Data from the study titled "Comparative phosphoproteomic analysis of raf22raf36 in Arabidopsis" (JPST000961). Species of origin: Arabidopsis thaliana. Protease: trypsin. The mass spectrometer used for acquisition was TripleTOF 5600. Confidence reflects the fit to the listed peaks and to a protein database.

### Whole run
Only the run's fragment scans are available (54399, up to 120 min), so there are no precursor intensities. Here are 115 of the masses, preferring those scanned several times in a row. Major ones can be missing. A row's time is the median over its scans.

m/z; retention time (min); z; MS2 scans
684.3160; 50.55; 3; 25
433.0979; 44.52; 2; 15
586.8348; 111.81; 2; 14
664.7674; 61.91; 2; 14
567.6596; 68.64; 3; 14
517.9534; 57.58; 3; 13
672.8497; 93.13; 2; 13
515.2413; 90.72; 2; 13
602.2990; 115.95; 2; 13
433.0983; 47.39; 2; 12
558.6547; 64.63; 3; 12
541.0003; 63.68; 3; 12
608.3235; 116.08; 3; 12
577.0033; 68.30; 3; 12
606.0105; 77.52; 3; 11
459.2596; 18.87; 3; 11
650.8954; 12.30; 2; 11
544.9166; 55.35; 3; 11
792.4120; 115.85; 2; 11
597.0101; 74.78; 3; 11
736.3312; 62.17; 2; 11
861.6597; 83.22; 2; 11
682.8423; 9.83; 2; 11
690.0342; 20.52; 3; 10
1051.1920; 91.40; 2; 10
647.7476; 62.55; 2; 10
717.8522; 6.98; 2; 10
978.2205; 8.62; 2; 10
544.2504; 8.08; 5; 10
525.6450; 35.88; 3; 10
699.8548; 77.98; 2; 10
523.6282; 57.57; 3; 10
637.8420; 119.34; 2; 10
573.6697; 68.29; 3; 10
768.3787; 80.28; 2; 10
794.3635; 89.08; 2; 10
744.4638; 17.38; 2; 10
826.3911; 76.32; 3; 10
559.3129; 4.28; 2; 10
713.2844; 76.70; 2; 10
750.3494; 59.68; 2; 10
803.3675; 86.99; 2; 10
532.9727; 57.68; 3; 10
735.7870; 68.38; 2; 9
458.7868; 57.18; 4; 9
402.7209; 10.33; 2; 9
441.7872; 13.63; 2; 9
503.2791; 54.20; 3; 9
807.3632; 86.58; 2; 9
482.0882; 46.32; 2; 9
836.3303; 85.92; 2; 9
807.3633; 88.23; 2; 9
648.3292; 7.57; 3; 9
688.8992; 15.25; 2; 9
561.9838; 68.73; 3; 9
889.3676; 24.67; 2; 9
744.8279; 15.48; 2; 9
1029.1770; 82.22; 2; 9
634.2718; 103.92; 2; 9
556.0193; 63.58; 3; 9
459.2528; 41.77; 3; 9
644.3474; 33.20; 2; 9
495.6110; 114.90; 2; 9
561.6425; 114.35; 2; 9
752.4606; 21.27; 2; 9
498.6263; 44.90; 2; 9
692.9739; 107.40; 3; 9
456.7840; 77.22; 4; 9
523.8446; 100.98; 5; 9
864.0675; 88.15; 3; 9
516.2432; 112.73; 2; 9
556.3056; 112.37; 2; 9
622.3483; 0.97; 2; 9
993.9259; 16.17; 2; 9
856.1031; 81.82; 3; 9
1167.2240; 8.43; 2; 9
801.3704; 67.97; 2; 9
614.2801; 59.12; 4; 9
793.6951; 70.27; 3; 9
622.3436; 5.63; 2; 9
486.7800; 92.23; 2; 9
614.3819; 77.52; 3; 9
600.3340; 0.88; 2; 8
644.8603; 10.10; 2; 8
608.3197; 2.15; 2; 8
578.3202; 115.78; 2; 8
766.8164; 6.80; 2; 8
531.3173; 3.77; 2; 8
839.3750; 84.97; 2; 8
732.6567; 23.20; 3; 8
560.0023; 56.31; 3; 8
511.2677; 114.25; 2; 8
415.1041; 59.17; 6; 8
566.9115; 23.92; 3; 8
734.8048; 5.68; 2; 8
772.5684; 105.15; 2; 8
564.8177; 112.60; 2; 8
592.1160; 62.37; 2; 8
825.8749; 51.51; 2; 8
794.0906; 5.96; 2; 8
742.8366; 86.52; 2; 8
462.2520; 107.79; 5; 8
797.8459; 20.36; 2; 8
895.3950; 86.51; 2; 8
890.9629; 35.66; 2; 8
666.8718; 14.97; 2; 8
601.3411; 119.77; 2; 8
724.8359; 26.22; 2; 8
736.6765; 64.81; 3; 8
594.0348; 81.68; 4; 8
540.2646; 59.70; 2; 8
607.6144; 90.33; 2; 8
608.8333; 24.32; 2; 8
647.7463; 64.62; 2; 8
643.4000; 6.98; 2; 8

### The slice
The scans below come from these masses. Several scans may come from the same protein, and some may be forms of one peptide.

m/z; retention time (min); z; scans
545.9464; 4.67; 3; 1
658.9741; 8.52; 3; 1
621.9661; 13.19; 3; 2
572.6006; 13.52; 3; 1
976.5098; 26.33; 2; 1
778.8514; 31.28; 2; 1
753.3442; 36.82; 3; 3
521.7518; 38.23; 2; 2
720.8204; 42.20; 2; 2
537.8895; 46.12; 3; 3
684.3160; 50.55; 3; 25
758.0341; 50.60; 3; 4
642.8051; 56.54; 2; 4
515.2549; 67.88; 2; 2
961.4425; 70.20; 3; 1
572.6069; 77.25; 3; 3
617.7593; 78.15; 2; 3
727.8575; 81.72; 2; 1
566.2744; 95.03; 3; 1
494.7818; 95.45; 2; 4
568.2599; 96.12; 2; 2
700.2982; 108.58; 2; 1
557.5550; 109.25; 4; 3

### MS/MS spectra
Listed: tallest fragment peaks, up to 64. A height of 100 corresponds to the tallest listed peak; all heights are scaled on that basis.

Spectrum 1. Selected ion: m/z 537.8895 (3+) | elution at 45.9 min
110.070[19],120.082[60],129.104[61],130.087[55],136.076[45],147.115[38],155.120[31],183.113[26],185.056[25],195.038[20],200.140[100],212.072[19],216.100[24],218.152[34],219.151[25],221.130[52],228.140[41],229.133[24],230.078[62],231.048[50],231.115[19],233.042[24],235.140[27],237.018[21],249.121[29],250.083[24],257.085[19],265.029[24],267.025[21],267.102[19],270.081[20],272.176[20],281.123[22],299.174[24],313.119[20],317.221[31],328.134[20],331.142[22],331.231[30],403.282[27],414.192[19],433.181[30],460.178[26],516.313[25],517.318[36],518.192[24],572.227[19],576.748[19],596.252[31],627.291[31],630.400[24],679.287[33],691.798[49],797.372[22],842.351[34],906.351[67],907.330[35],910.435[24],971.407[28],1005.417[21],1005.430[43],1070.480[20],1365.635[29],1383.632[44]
Peaks accounted for: y1 +K 147.115; y3 +GL 317.221; y9^2 691.798; b2 +DN 230.078; y1-H2O 129.104; y1-NH3 130.087; y6-CH4SO 971.407; b3-H2O 313.119; b4-H2O 460.178; imm(F) 120.082; imm(Y) 136.076
Top candidate: DNTFVYM[Oxidation]C[Glutathione]GLK
Conf.: low
Next best: none found
Source protein: Ferredoxin--NADP reductase, leaf isozyme 1, chloroplastic (LFNR1, Q9FKW6) (or a close relative), if the peptide is right

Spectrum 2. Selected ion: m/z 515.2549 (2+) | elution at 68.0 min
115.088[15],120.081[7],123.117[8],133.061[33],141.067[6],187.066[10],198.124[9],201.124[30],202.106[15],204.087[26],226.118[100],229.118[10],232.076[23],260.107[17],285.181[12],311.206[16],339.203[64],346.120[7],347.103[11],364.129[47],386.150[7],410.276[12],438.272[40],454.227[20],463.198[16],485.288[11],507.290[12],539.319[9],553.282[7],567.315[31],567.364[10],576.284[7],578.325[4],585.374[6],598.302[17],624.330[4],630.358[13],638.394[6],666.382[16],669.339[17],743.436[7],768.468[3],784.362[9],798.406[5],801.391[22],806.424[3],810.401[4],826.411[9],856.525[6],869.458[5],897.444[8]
Peaks accounted for: y1 +N 133.061; y3 +C[Carbamidomethyl]A 364.129; y4 +V 463.198; y5 +I 576.284; y7 +PQ 801.391; b2 +DL 229.118; b4 +PQ 454.227; b5 +I 567.315; b6 +V 666.382; b7 +C[Carbamidomethyl] 826.411; b8 +A 897.444; y3-H2O 346.120; y3-NH3 347.103; y7-NH3 784.362; a2 201.124; a5 539.319; a8 869.458; int(LPQ) 339.203; int(PQIV) 438.272; int(PQIVC[Carbamidomethyl]) 598.302; int(PQIVC[Carbamidomethyl]A) 669.339
Top candidate: DLPQIVC[Carbamidomethyl]AN
Conf.: very high
Next best: none found
Source protein: Transmembrane protein (AN1_LOCUS21006, A0A654FXJ4)

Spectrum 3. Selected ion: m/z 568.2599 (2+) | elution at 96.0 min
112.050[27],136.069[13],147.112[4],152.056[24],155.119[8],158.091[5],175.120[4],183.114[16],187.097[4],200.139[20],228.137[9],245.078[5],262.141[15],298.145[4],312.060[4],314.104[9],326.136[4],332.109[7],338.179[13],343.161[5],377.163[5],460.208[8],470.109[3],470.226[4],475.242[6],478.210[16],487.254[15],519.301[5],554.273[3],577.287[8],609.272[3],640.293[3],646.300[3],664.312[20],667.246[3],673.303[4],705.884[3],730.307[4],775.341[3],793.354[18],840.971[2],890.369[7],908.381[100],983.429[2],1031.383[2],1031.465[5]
Peaks accounted for: y1 +K 147.112; y2 +D 262.141; y3 +D 377.163; y4 +T 478.210; y5 +V 577.287; y6 +S 664.312; y7 +E 793.354; y8 +D 908.381; b2 +NL 228.137; b3 +D 343.161; y4-H2O 460.208; y6-H2O 646.300; y7-H2O 775.341; y8-H2O 890.369; b3-NH3 326.136; b6-H2O 640.293; a2 200.139; int(DE) 245.078; int(DES) 332.109
Top candidate: NLDESVTDDK
Conf.: very high
Next best: none found
Source protein: Polyadenylate-binding protein 8 (PAB8, Q9FXA2)

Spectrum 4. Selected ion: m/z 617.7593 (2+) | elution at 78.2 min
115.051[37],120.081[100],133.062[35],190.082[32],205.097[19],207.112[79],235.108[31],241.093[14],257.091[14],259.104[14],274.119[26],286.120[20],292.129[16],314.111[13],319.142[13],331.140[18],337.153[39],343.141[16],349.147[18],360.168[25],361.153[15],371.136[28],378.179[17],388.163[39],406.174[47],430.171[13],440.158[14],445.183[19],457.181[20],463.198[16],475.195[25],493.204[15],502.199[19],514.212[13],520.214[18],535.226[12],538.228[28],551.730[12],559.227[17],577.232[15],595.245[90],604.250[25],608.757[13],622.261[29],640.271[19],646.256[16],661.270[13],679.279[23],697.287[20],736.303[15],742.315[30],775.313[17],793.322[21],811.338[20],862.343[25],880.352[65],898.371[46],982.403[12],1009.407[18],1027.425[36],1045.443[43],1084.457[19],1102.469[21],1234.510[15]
Peaks accounted for: y2 +S[Phospho]K 314.111; b2 +SF 235.108; b3 +G 292.129; b4 +N 406.174; y7-H2O 811.338; y8-H2O^2 463.198; y9-H2O 982.403; b3-H2O 274.119; b4-H2O 388.163; a2 207.112; a4 378.179; precursor-H2O^2 608.757; precursor 1234.510; int(FGN) 319.142; imm(F) 120.081
Top candidate: SFGNLMEAAS[Phospho]K
Conf.: high
Next best: none found
Source protein: Protein OXIDATIVE STRESS 3 LIKE 6 (O3L6, Q945P6)

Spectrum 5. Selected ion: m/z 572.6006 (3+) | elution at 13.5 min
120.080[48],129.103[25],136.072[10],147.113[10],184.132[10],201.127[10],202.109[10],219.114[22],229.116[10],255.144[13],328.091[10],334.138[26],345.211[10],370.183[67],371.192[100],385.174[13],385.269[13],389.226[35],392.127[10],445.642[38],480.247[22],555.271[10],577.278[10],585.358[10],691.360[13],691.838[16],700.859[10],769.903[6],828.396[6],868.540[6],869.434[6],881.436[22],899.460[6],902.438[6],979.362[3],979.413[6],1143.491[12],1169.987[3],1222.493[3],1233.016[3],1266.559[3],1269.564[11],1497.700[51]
Peaks accounted for: y1 +K 147.113; y3 +PT 345.211; y12 1269.564; y13^2 +L 691.838; y14 +D 1497.700; b2 +AF 219.114; b3 +D 334.138; y1-H2O 129.103; y9-H3PO4 899.460; y9-H2O 979.413; int(PEGT) 385.174; imm(F) 120.080
Top candidate: AFDLGSKPEGTST[Phospho]PTK
Conf.: low
Next best: AFDLGSKPEGTS[Phospho]TPTK [very low]; AFDLGS[Phospho]KPEGTSTPTK [very low]; AFDLGSKPEGT[Phospho]STPTK [very low]
Positional isomers that this scan does not fully resolve.
Source protein: Uncharacterized protein At5g02240 (At5g02240, Q94EG6)

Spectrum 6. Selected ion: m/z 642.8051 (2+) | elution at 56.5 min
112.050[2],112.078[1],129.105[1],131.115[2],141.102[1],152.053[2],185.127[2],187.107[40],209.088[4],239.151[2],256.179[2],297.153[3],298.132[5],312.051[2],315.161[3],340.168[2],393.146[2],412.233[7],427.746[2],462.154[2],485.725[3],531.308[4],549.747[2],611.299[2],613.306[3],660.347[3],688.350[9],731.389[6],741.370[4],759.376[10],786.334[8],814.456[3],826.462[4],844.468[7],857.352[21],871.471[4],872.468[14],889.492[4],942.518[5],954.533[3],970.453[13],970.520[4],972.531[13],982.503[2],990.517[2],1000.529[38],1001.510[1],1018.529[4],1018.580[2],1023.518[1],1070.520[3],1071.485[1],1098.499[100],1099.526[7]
Peaks accounted for: y2 +PA 187.107; y3 +Q 315.161; b2 +RV 256.179; b7 857.352; b8 +L 970.453; b8^2 485.725; b9 +Q 1098.499; b9^2 549.747; y3-H2O 297.153; y6-NH3 611.299; b2-NH3 239.151; b4-H3PO4 412.233; b6-H3PO4 688.350; b7-H3PO4 759.376; b8-H3PO4 872.468; b9-H3PO4 1000.529; int(AL) 185.127
Top candidate: RVSS[Phospho]FEALQPA
Conf.: low
Next best: RVS[Phospho]SFEALQPA [low]
Positional isomers that this scan does not fully resolve.
Source protein: Uncharacterized protein (AN1_LOCUS6532, A0A654EU67)

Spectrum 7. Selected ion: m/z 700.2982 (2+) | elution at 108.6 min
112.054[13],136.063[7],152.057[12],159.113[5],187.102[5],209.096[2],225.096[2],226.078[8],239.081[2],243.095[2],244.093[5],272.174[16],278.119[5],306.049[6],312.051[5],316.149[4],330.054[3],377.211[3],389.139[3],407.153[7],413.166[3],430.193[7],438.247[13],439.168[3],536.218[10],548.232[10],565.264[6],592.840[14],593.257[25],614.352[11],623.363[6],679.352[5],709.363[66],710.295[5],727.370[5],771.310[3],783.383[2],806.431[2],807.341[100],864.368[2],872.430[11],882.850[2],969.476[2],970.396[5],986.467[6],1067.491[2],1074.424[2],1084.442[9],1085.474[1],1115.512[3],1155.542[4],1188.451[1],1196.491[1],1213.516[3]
Peaks accounted for: y2 +PR 272.174; y3 +S[Phospho] 439.168; y4 +P 536.218; y6 +SS 710.295; y7 +P 807.341; y8 +Y 970.396; y9 +N 1084.442; b3 +SVE 316.149; b4 +N 430.193; b5 +Y 593.257; b8 +PSS 864.368; y4-H3PO4 438.247; y7-H3PO4 709.363; y8-H3PO4 872.430; y9-H3PO4 986.467; y10-H3PO4 1115.512; b4-NH3 413.166; a2 159.113; a5 565.264; int(EN) 244.093; int(ENY) 407.153
Top candidate: SVENYPSSPS[Phospho]PR
Conf.: very high
Next best: none found
Source protein: MLO-like protein 2 (MLO2, Q9SXB6)

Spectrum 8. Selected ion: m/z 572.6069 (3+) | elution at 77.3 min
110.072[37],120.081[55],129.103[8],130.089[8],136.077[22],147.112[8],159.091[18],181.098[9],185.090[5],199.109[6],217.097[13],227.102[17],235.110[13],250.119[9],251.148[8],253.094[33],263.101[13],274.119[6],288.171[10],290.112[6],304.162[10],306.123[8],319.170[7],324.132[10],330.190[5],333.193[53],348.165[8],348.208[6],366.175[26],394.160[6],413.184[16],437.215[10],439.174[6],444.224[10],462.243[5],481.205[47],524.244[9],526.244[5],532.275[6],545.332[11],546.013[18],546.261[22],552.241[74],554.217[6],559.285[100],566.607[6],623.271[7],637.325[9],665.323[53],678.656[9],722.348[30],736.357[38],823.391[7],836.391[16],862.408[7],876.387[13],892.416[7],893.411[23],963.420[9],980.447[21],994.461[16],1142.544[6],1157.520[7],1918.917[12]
Peaks accounted for: y1 +K 147.112; y2 +W 333.193; y4 +PE 559.285; y5 +Y 722.348; y6 +N 836.391; y7 +G 893.411; y8 +S 980.447; y9^2 +A 526.244; b3 +DLH 366.175; b4 +D 481.205; b5 +A 552.241; b6 +I 665.323; b7 +A 736.357; b8 +S 823.391; b10 +GN 994.461; b11 +Y 1157.520; y1-H2O 129.103; y1-NH3 130.089; y3-H2O 444.224; y7-NH3 876.387; y8-NH3 963.420; b3-H2O 348.165; b9-H2O 862.408; a5 524.244; a6 637.325; precursor-H2O^3 566.607; int(PE-CO) 199.109; int(PE) 227.102; int(LH) 251.148; int(HD) 253.094; int(HDA) 324.132; int(PEW) 413.184; int(LHDA) 437.215; imm(H) 110.072; imm(Y) 136.077; imm(W) 159.091
Top candidate: DLHDAIASGNYPEWK
Conf.: very high
Next best: none found
Source protein: Catalase-3 (CAT3, Q42547)

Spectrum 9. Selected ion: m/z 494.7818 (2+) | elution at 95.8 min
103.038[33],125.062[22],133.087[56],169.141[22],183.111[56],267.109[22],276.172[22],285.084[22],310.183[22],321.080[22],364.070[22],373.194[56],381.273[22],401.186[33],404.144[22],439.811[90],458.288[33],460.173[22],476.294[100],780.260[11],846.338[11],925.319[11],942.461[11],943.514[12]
Peaks accounted for: no ion series assigned
Top candidate: unidentified

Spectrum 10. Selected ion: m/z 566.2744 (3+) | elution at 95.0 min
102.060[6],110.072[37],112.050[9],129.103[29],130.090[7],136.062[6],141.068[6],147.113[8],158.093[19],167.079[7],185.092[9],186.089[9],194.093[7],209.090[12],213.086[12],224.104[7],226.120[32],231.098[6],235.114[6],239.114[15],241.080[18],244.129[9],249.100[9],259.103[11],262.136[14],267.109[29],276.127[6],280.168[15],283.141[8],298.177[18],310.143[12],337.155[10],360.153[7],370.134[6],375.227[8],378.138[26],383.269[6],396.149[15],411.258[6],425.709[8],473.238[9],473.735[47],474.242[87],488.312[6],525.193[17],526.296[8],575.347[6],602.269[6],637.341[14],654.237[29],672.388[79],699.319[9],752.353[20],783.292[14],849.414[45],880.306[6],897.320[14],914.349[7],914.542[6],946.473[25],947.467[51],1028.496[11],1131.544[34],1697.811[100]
Peaks accounted for: y1 +K 147.113; y2 +D 262.136; y3 +L 375.227; y4 +L 488.312; y5 +S 575.347; y6 +P 672.388; y8 +NK 914.542; b2 +HE 267.109; b3 +E 396.149; b4 +E 525.193; b5 +E 654.237; b6 +E 783.292; b7 +N 897.320; y1-H2O 129.103; y2-H2O 244.129; b2-H2O 249.100; b3-H2O 378.138; b7-NH3 880.306; a2 239.114; int(PSL-H2O) 280.168; int(PSL) 298.177; imm(H) 110.072
Top candidate: HEEEEENKPSLLDK
Conf.: very high
Next best: none found
Source protein: Dehydrin ERD10 (ERD10, P42759)

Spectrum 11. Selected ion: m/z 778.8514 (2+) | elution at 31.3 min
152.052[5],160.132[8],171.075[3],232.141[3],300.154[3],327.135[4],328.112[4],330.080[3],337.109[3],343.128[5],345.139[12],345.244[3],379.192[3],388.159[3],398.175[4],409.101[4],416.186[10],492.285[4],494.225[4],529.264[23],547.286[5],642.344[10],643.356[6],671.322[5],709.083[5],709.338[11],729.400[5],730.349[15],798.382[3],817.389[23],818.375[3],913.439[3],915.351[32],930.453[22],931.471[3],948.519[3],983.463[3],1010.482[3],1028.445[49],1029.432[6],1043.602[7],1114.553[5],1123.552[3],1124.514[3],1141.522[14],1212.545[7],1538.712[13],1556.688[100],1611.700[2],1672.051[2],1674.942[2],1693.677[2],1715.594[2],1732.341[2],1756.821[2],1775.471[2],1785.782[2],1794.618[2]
Peaks accounted for: y2 +GR 232.141; y5 +SDL 547.286; y8 +SNS[Phospho] 915.351; y9 +L 1028.445; y10 +I 1141.522; y11 +A 1212.545; b3 +TDQ 345.139; b5 +AI 529.264; b6 +L 642.344; y7-H3PO4 730.349; y8-H3PO4 817.389; y9-H3PO4 930.453; y10-NH3 1124.514; b3-H2O 327.135; b3-NH3 328.112; precursor 1556.688
Top candidate: TDQAILSNS[Phospho]SDLGR
Conf.: very high
Next best: none found
Source protein: Probable protein phosphatase 2C 9 (At1g22280, Q9LME4)

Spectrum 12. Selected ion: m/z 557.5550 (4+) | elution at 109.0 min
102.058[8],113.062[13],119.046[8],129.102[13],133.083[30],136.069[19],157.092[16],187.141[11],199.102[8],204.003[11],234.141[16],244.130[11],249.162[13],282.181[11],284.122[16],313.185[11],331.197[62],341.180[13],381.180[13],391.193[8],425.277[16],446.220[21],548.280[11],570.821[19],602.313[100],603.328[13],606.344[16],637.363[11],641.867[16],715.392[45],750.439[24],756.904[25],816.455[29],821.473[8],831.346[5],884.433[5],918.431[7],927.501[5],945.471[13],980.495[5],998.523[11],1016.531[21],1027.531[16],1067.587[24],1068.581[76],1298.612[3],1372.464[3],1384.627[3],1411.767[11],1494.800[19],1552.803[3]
Peaks accounted for: y2 +SK 234.141; y3 +P 331.197; y4 +D 446.220; y6 +GV 602.313; y7 +L 715.392; y8 +T 816.455; y9 +E 945.471; y10 +A 1016.531; b2^2 +KK 129.102; b6 637.363; b7 +I 750.439; b10^2 +YNL 570.821; b11^2 +A 606.344; b12^2 +A 641.867; b13 +E 1411.767; b14^2 +T 756.904; y3-H2O 313.185; y10-H2O 998.523; b14-H2O 1494.800; int(PAI) 282.181; int(DPA) 284.122; int(KPD) 341.180
Top candidate: KKPDPAIYNLAAETLGVDPSK
Conf.: very high
Next best: none found
Source protein: hypothetical protein (AT9943_LOCUS13066, A0A7G2EW72)

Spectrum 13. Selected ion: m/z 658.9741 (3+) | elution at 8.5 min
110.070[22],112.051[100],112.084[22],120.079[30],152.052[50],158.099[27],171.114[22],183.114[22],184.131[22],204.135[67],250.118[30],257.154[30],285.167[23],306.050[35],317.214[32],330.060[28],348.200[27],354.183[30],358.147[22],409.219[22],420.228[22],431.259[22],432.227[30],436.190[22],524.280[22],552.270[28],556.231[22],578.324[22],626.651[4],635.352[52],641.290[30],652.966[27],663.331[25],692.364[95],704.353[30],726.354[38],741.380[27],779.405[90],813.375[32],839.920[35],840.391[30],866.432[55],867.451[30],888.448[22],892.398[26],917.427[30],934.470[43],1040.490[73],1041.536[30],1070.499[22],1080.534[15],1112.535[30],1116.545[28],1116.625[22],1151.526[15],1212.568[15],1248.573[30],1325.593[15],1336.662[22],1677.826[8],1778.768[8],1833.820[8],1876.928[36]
Peaks accounted for: y2 +GK 204.135; y3 +I 317.214; y4 +N 431.259; y5 +F 578.324; y6 +G 635.352; y7 +G 692.364; y8 +S 779.405; y9 +S 866.432; y11 +SS 1040.490; y14^2 +PST 663.331; y15^2 +R 741.380; y17-H2O^2 839.920; y17-NH3^2 840.391; y18-H2O^2 888.448; precursor-H2O^3 652.966; imm(F) 120.079
Top candidate: T[Phospho]PSQRPSTSSSSGGFNIGK
Conf.: low
Next best: TPS[Phospho]QRPSTSSSSGGFNIGK [very low]; TPSQRPS[Phospho]TSSSSGGFNIGK [very low]
Positional isomers that this scan does not fully resolve.
Source protein: Ankyrin repeat family protein (At1g04780, Q8GXW8)

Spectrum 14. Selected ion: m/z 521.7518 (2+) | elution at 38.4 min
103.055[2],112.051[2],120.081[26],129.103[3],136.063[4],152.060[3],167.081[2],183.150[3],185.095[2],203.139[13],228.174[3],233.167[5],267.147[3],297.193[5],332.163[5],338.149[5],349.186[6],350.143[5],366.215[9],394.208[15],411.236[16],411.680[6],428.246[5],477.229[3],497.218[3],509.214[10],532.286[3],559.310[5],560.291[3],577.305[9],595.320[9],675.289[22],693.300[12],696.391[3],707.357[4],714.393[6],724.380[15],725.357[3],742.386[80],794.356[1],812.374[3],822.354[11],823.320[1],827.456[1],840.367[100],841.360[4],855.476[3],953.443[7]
Peaks accounted for: y2 +IA 203.139; b2 +KV 228.174; b4 +S[Phospho]N 509.214; b6 +PS 693.300; b7 +F 840.367; b8 +I 953.443; b8^2 477.229; b3-H3PO4 297.193; b4-H3PO4 411.236; b6-H3PO4 595.320; b6-H2O 675.289; b6-H2O^2 338.149; b7-H3PO4 742.386; b7-H2O 822.354; b7-H2O^2 411.680; b8-H3PO4 855.476; b8-H3PO4^2 428.246; a7 812.374; int(PSF) 332.163; imm(F) 120.081
Top candidate: KVS[Phospho]NPSFIA
Conf.: very high
Next best: none found
Source protein: Protein IQ-DOMAIN 32 (IQD32, Q9FXI5)

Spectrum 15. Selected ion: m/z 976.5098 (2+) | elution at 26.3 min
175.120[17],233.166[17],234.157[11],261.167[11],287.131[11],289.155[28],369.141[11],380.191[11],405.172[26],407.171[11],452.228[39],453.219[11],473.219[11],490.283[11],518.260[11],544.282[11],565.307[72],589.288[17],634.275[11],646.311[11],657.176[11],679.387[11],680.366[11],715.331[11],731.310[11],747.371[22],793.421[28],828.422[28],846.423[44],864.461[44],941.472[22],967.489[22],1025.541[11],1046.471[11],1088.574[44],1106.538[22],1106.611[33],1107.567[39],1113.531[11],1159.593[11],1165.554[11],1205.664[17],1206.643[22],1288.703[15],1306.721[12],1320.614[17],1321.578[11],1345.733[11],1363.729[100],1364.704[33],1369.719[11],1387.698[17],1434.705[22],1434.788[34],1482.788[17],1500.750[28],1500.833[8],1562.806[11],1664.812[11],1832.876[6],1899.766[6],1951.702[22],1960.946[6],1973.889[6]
Peaks accounted for: y1 +R 175.120; y3 +YN 452.228; y4 +I 565.307; y6 +EV 793.421; y7 +A 864.461; y10 +VEI 1205.664; y11 +T 1306.721; y12 +G 1363.729; y14 +QA 1562.806; b4 518.260; b5 +A 589.288; b6 +G 646.311; b7 +T 747.371; b8 +V 846.423; b10 +EI 1088.574; b11 +A 1159.593; b13 +EV 1387.698; y11-H2O 1288.703; y12-H2O 1345.733; b8-H2O 828.422; b13-H2O 1369.719; b14-H2O 1482.788; a2 233.166; precursor-H2O^2 967.489
Top candidate: LFEQAGTVEIAEVIYNR
Conf.: very high
Next best: none found
Source protein: 31 kDa ribonucleoprotein, chloroplastic (CP31A, Q04836)

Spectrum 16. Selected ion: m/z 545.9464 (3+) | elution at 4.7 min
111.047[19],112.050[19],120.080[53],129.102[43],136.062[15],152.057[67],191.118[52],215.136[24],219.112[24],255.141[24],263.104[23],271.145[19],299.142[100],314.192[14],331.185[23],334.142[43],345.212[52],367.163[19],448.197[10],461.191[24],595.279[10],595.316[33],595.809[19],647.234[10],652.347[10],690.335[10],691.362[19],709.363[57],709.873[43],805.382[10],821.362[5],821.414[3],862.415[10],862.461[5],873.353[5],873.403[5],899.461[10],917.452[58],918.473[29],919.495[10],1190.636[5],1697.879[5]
Peaks accounted for: y3 +PTK 345.212; y7 691.362; y9 +PE 917.452; y12^2 +GSK 595.316; y14^2 +DL 709.363; b2 +AF 219.112; b3 +D 334.142; y1-H2O 129.102; y9-H2O 899.461; a2 191.118; imm(F) 120.080
Top candidate: AFDLGSKPEGTSTPTK
Conf.: high
Next best: none found
Source protein: Uncharacterized protein At5g02240 (At5g02240, Q94EG6)

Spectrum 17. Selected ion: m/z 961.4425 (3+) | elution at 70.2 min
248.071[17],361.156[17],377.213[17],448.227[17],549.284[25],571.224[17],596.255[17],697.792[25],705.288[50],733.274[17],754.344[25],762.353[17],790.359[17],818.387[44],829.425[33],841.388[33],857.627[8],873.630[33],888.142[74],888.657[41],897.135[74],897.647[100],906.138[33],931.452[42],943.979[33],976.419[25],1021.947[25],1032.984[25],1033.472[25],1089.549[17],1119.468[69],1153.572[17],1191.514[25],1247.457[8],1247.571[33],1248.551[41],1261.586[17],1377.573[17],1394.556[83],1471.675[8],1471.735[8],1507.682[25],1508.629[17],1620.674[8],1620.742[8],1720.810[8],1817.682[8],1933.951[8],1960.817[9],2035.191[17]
Peaks accounted for: y5 549.284; y7 +YE 841.388; y9 +DY 1119.468; y12 +M[Oxidation]GA 1394.556; y12^2 697.792; y13 +L 1507.682; y13^2 754.344; y14 +L 1620.742; y17^2 +EDS 976.419; y18^2 +I 1032.984; y23^2 1261.586; b2 +SC[Carbamidomethyl] 248.071; b3 +I 361.156; b7 705.288; b8 +I 818.387; b9 +I 931.452; y12-NH3 1377.573
Top candidate: SC[Carbamidomethyl]ISEGAIIEDSLLM[Oxidation]GADYYETATEK
Conf.: high
Next best: none found
Source protein: Glucose-1-phosphate adenylyltransferase small subunit, chloroplastic (APS1, P55228)

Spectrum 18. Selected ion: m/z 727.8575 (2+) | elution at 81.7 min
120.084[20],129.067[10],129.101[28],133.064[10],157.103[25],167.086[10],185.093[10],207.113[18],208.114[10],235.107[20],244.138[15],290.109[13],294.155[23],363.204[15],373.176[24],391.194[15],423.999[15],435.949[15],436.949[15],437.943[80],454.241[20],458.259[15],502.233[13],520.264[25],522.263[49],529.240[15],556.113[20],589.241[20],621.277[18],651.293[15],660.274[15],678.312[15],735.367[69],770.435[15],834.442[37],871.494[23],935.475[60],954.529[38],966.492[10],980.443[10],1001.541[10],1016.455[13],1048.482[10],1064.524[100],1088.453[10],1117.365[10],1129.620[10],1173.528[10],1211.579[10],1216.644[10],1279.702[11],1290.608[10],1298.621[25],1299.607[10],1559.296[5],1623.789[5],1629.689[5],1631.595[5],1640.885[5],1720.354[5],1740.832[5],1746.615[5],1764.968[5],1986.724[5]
Peaks accounted for: y4 522.263; y6 +NV 735.367; y7 +V 834.442; y8 +T 935.475; y9 +E 1064.524; y10 +F 1211.579; y11 +S 1298.621; b4 391.194; b6 +ET 621.277; b10 1048.482; y4-CH4SO 458.259; y7-CH4SO 770.435; b5-H2O 502.233; b12-H2O 1290.608; a2 129.101; imm(F) 120.084
Top candidate: GVSFETVNVDLM[Oxidation]K
Conf.: high
Next best: none found
Source protein: Glutathione S-transferase F10 (GSTF10, P42761)

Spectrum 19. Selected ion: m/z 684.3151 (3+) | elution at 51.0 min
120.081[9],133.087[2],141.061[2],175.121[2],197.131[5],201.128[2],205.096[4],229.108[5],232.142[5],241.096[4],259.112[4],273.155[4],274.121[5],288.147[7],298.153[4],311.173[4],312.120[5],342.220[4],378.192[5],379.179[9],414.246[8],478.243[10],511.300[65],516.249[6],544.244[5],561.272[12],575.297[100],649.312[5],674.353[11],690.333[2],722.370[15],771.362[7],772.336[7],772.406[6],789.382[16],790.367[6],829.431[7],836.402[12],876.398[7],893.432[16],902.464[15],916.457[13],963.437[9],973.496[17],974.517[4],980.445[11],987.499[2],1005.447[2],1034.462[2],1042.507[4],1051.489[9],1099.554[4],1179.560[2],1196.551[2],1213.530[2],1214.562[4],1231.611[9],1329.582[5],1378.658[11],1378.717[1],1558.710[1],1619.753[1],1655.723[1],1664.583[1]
Peaks accounted for: y1 +R 175.121; y2 +G 232.142; y3 +M[Oxidation] 379.179; y4 +V 478.243; y5 +P 575.297; y5^2 288.147; y6 +F 722.370; y7 +N 836.402; y8 +G 893.432; y9 +S 980.445; y10 +A 1051.489; b6 772.336; b12 1329.582; y4-CH4SO 414.246; y5-CH4SO 511.300; y8-CH4SO 829.431; y8-NH3 876.398; y9-NH3 963.437; y10-CH4SO 987.499; y10-NH3 1034.462; b5-H3PO4 561.272; b6-H3PO4 674.353; b7-H3PO4 789.382; b8-H3PO4 902.464; b9-H3PO4 973.496; b12-H3PO4 1231.611; b13-H3PO4 1378.658; b15-NH3 1655.723; imm(F) 120.081
Top candidate: S[Phospho]YTNLLDLASGNFPVM[Oxidation]GR
Conf.: moderate
Next best: SYT[Phospho]NLLDLASGNFPVM[Oxidation]GR [very low]
Positional isomers that this scan does not fully resolve.
Source protein: Probable alpha,alpha-trehalose-phosphate synthase [UDP-forming] 7 (TPS7, Q9LMI0)

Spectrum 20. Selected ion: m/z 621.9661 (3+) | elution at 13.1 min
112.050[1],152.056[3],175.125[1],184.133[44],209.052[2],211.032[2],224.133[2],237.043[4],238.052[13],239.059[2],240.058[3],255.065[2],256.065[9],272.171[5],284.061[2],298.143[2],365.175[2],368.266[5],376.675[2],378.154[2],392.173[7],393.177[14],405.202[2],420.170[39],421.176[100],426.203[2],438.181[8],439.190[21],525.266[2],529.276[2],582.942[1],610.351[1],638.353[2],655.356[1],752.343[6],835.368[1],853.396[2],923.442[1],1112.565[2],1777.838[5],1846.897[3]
Peaks accounted for: y2 +PR 272.171; y6 752.343; y6^2 376.675; y7 +T 853.396; b5 525.266; b6 +I 638.353; b11 1112.565; y7-H2O 835.368; b9-NH3 923.442
Top candidate: VPEAQITNSATPTTT[Phospho]PR
Conf.: low
Next best: VPEAQITNSATPT[Phospho]TTPR [very low]; VPEAQITNSATPTT[Phospho]TPR [very low]
Positional isomers that this scan does not fully resolve.
Source protein: SAP domain-containing protein (AXX17_At4g45060, A0A178V0X9)

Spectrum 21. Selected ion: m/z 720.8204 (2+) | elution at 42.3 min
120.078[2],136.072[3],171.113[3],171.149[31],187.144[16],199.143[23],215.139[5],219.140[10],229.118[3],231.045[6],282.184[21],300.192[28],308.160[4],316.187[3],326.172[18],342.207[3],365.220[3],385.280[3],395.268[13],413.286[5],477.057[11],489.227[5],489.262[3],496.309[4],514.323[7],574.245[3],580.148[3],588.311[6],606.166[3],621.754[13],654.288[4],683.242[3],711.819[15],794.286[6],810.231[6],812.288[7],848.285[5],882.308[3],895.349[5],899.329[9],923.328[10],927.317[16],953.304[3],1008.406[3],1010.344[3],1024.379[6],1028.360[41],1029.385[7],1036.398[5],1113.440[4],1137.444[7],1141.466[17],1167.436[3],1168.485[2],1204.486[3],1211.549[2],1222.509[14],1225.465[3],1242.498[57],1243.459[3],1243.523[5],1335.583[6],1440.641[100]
Peaks accounted for: y5 812.288; y6 +D 927.317; y7 +T 1028.360; y8 +I 1141.466; y9 +T 1242.498; b2 +VV 199.143; b3 +T 300.192; b5 +IT 514.323; b9 1222.509; b10 +L 1335.583; y5-H2O 794.286; y7-H2O 1010.344; y9-NH3 1225.465; b3-H2O 282.184; b4-H2O 395.268; b5-H2O 496.309; b9-H2O 1204.486; a2 171.149; precursor-H2O^2 711.819; precursor 1440.641; int(TI-CO) 187.144; int(TI) 215.139; int(TIT) 316.187
Top candidate: VVTITDC[Glutathione]GQLS
Conf.: high
Next best: none found
Source protein: Peptidyl-prolyl cis-trans isomerase CYP18-4 (CYP18-4, Q42406)

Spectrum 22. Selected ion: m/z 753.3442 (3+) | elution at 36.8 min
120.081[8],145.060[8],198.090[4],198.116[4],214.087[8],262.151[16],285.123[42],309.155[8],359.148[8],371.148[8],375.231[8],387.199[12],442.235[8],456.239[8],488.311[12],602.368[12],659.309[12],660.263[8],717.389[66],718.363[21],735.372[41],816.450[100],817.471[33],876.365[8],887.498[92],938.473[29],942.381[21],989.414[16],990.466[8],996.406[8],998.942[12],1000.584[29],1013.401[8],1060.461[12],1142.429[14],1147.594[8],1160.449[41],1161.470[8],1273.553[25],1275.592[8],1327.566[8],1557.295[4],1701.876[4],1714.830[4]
Peaks accounted for: y2 +SR 262.151; y3 +L 375.231; y4 +L 488.311; y5 +N 602.368; y6 +D 717.389; y7 +V 816.450; y8 +A 887.498; y9 +L 1000.584; y17^2 938.473; b2 +SG 145.060; b4-H3PO4 285.123; b11-H3PO4 1013.401; b12-H3PO4 1160.449; b13-H3PO4 1273.553; int(PPN) 309.155; imm(F) 120.081
Top candidate: SGS[Phospho]APPNM[Oxidation]EGSFLAVDNLLSR
Conf.: moderate
Next best: S[Phospho]GSAPPNM[Oxidation]EGSFLAVDNLLSR [very low]
Positional isomers that this scan does not fully resolve.
Source protein: Pumilio homolog 6, chloroplastic (APUM6, Q9C5E7)

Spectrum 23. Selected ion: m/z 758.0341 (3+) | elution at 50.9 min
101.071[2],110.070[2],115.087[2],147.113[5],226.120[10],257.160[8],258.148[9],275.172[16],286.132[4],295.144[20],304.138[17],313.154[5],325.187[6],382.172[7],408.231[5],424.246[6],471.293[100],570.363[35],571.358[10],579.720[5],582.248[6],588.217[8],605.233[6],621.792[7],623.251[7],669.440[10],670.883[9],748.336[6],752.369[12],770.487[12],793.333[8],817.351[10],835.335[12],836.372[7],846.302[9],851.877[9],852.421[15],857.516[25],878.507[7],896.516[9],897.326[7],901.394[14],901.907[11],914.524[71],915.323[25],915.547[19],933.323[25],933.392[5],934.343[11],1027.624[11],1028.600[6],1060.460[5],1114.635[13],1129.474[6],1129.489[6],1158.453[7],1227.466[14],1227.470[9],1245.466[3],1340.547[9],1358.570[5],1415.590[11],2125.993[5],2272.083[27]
Peaks accounted for: y1 +K 147.113; y2 +Q 275.172; y4 +PV 471.293; y5 +V 570.363; y6 +V 669.440; y7 +T 770.487; y8 +S 857.516; y9 +G 914.524; y10 +L 1027.624; y11 +S 1114.635; b5 588.217; b7 +EE 846.302; b8 +S 933.323; b10 +PQ 1158.453; b10^2 579.720; b11 +S 1245.466; b11^2 623.251; b12 +L 1358.570; b13 +G 1415.590; b16^2 +STV 851.877; b17^2 +V 901.394; b20 +PVQ 2125.993; y2-H2O 257.160; y2-NH3 258.148; y9-H2O 896.516; b3-H3PO4 304.138; b7-H3PO4 748.336; b8-H2O 915.323; b10-H3PO4 1060.460; b11-H2O 1227.466; b12-H2O 1340.547; b15-H2O^2 793.333; b17-H3PO4^2 852.421; precursor-NH3^3 752.369; precursor 2272.083; int(PQ) 226.120; int(SPQ-H2O) 295.144; int(SPQ) 313.154; int(PVQ) 325.187; imm(Q) 101.071; imm(H) 110.070
Top candidate: S[Phospho]PHSVEESPQSLGSTVVPVQK
Conf.: high
Next best: SPHS[Phospho]VEESPQSLGSTVVPVQK [very low]
Positional isomers that this scan does not fully resolve.
Source protein: Low-temperature-induced 78 kDa protein (RD29A, Q06738)

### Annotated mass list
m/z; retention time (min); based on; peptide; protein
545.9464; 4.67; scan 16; AFDLGSKPEGTSTPTK; At5g02240
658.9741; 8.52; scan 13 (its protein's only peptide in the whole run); T[Phospho]PSQRPSTSSSSGGFNIGK (site uncertain); Ankyrin repeat family protein (Q8GXW8) (rests on one peptide)
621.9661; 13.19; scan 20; VPEAQITNSATPTTT[Phospho]PR (site uncertain); SAP domain-containing protein (A0A178V0X9)
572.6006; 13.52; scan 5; AFDLGSKPEGTST[Phospho]PTK (site uncertain); At5g02240
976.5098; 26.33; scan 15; LFEQAGTVEIAEVIYNR; CP31A
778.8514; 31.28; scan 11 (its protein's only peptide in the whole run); TDQAILSNS[Phospho]SDLGR; At1g22280 (rests on one peptide)
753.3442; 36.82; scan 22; SGS[Phospho]APPNM[Oxidation]EGSFLAVDNLLSR (site uncertain); APUM6
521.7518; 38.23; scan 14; KVS[Phospho]NPSFIA; IQD32
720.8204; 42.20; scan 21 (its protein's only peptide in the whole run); VVTITDC[Glutathione]GQLS; CYP18-4 (rests on one peptide)
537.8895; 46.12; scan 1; DNTFVYM[Oxidation]C[Glutathione]GLK (only a guess); LFNR1 (or a close relative), if the peptide is right
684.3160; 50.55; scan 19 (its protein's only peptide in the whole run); S[Phospho]YTNLLDLASGNFPVM[Oxidation]GR (site uncertain); TPS7 (rests on one peptide)
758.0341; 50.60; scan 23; S[Phospho]PHSVEESPQSLGSTVVPVQK (site uncertain); RD29A
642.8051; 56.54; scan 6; RVSS[Phospho]FEALQPA (site uncertain); Uncharacterized protein (A0A654EU67)
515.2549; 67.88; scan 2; DLPQIVC[Carbamidomethyl]AN; Transmembrane protein (A0A654FXJ4)
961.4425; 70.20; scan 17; SC[Carbamidomethyl]ISEGAIIEDSLLM[Oxidation]GADYYETATEK; APS1
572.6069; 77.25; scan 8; DLHDAIASGNYPEWK; CAT3
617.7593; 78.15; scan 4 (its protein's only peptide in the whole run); SFGNLMEAAS[Phospho]K; O3L6 (rests on one peptide)
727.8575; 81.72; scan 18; GVSFETVNVDLM[Oxidation]K; GSTF10
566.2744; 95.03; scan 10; HEEEEENKPSLLDK; ERD10
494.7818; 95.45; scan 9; unknown; -
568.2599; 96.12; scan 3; NLDESVTDDK; PAB8
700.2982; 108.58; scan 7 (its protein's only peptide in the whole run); SVENYPSSPS[Phospho]PR; MLO2 (rests on one peptide)
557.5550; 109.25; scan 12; KKPDPAIYNLAAETLGVDPSK; hypothetical protein (A0A7G2EW72)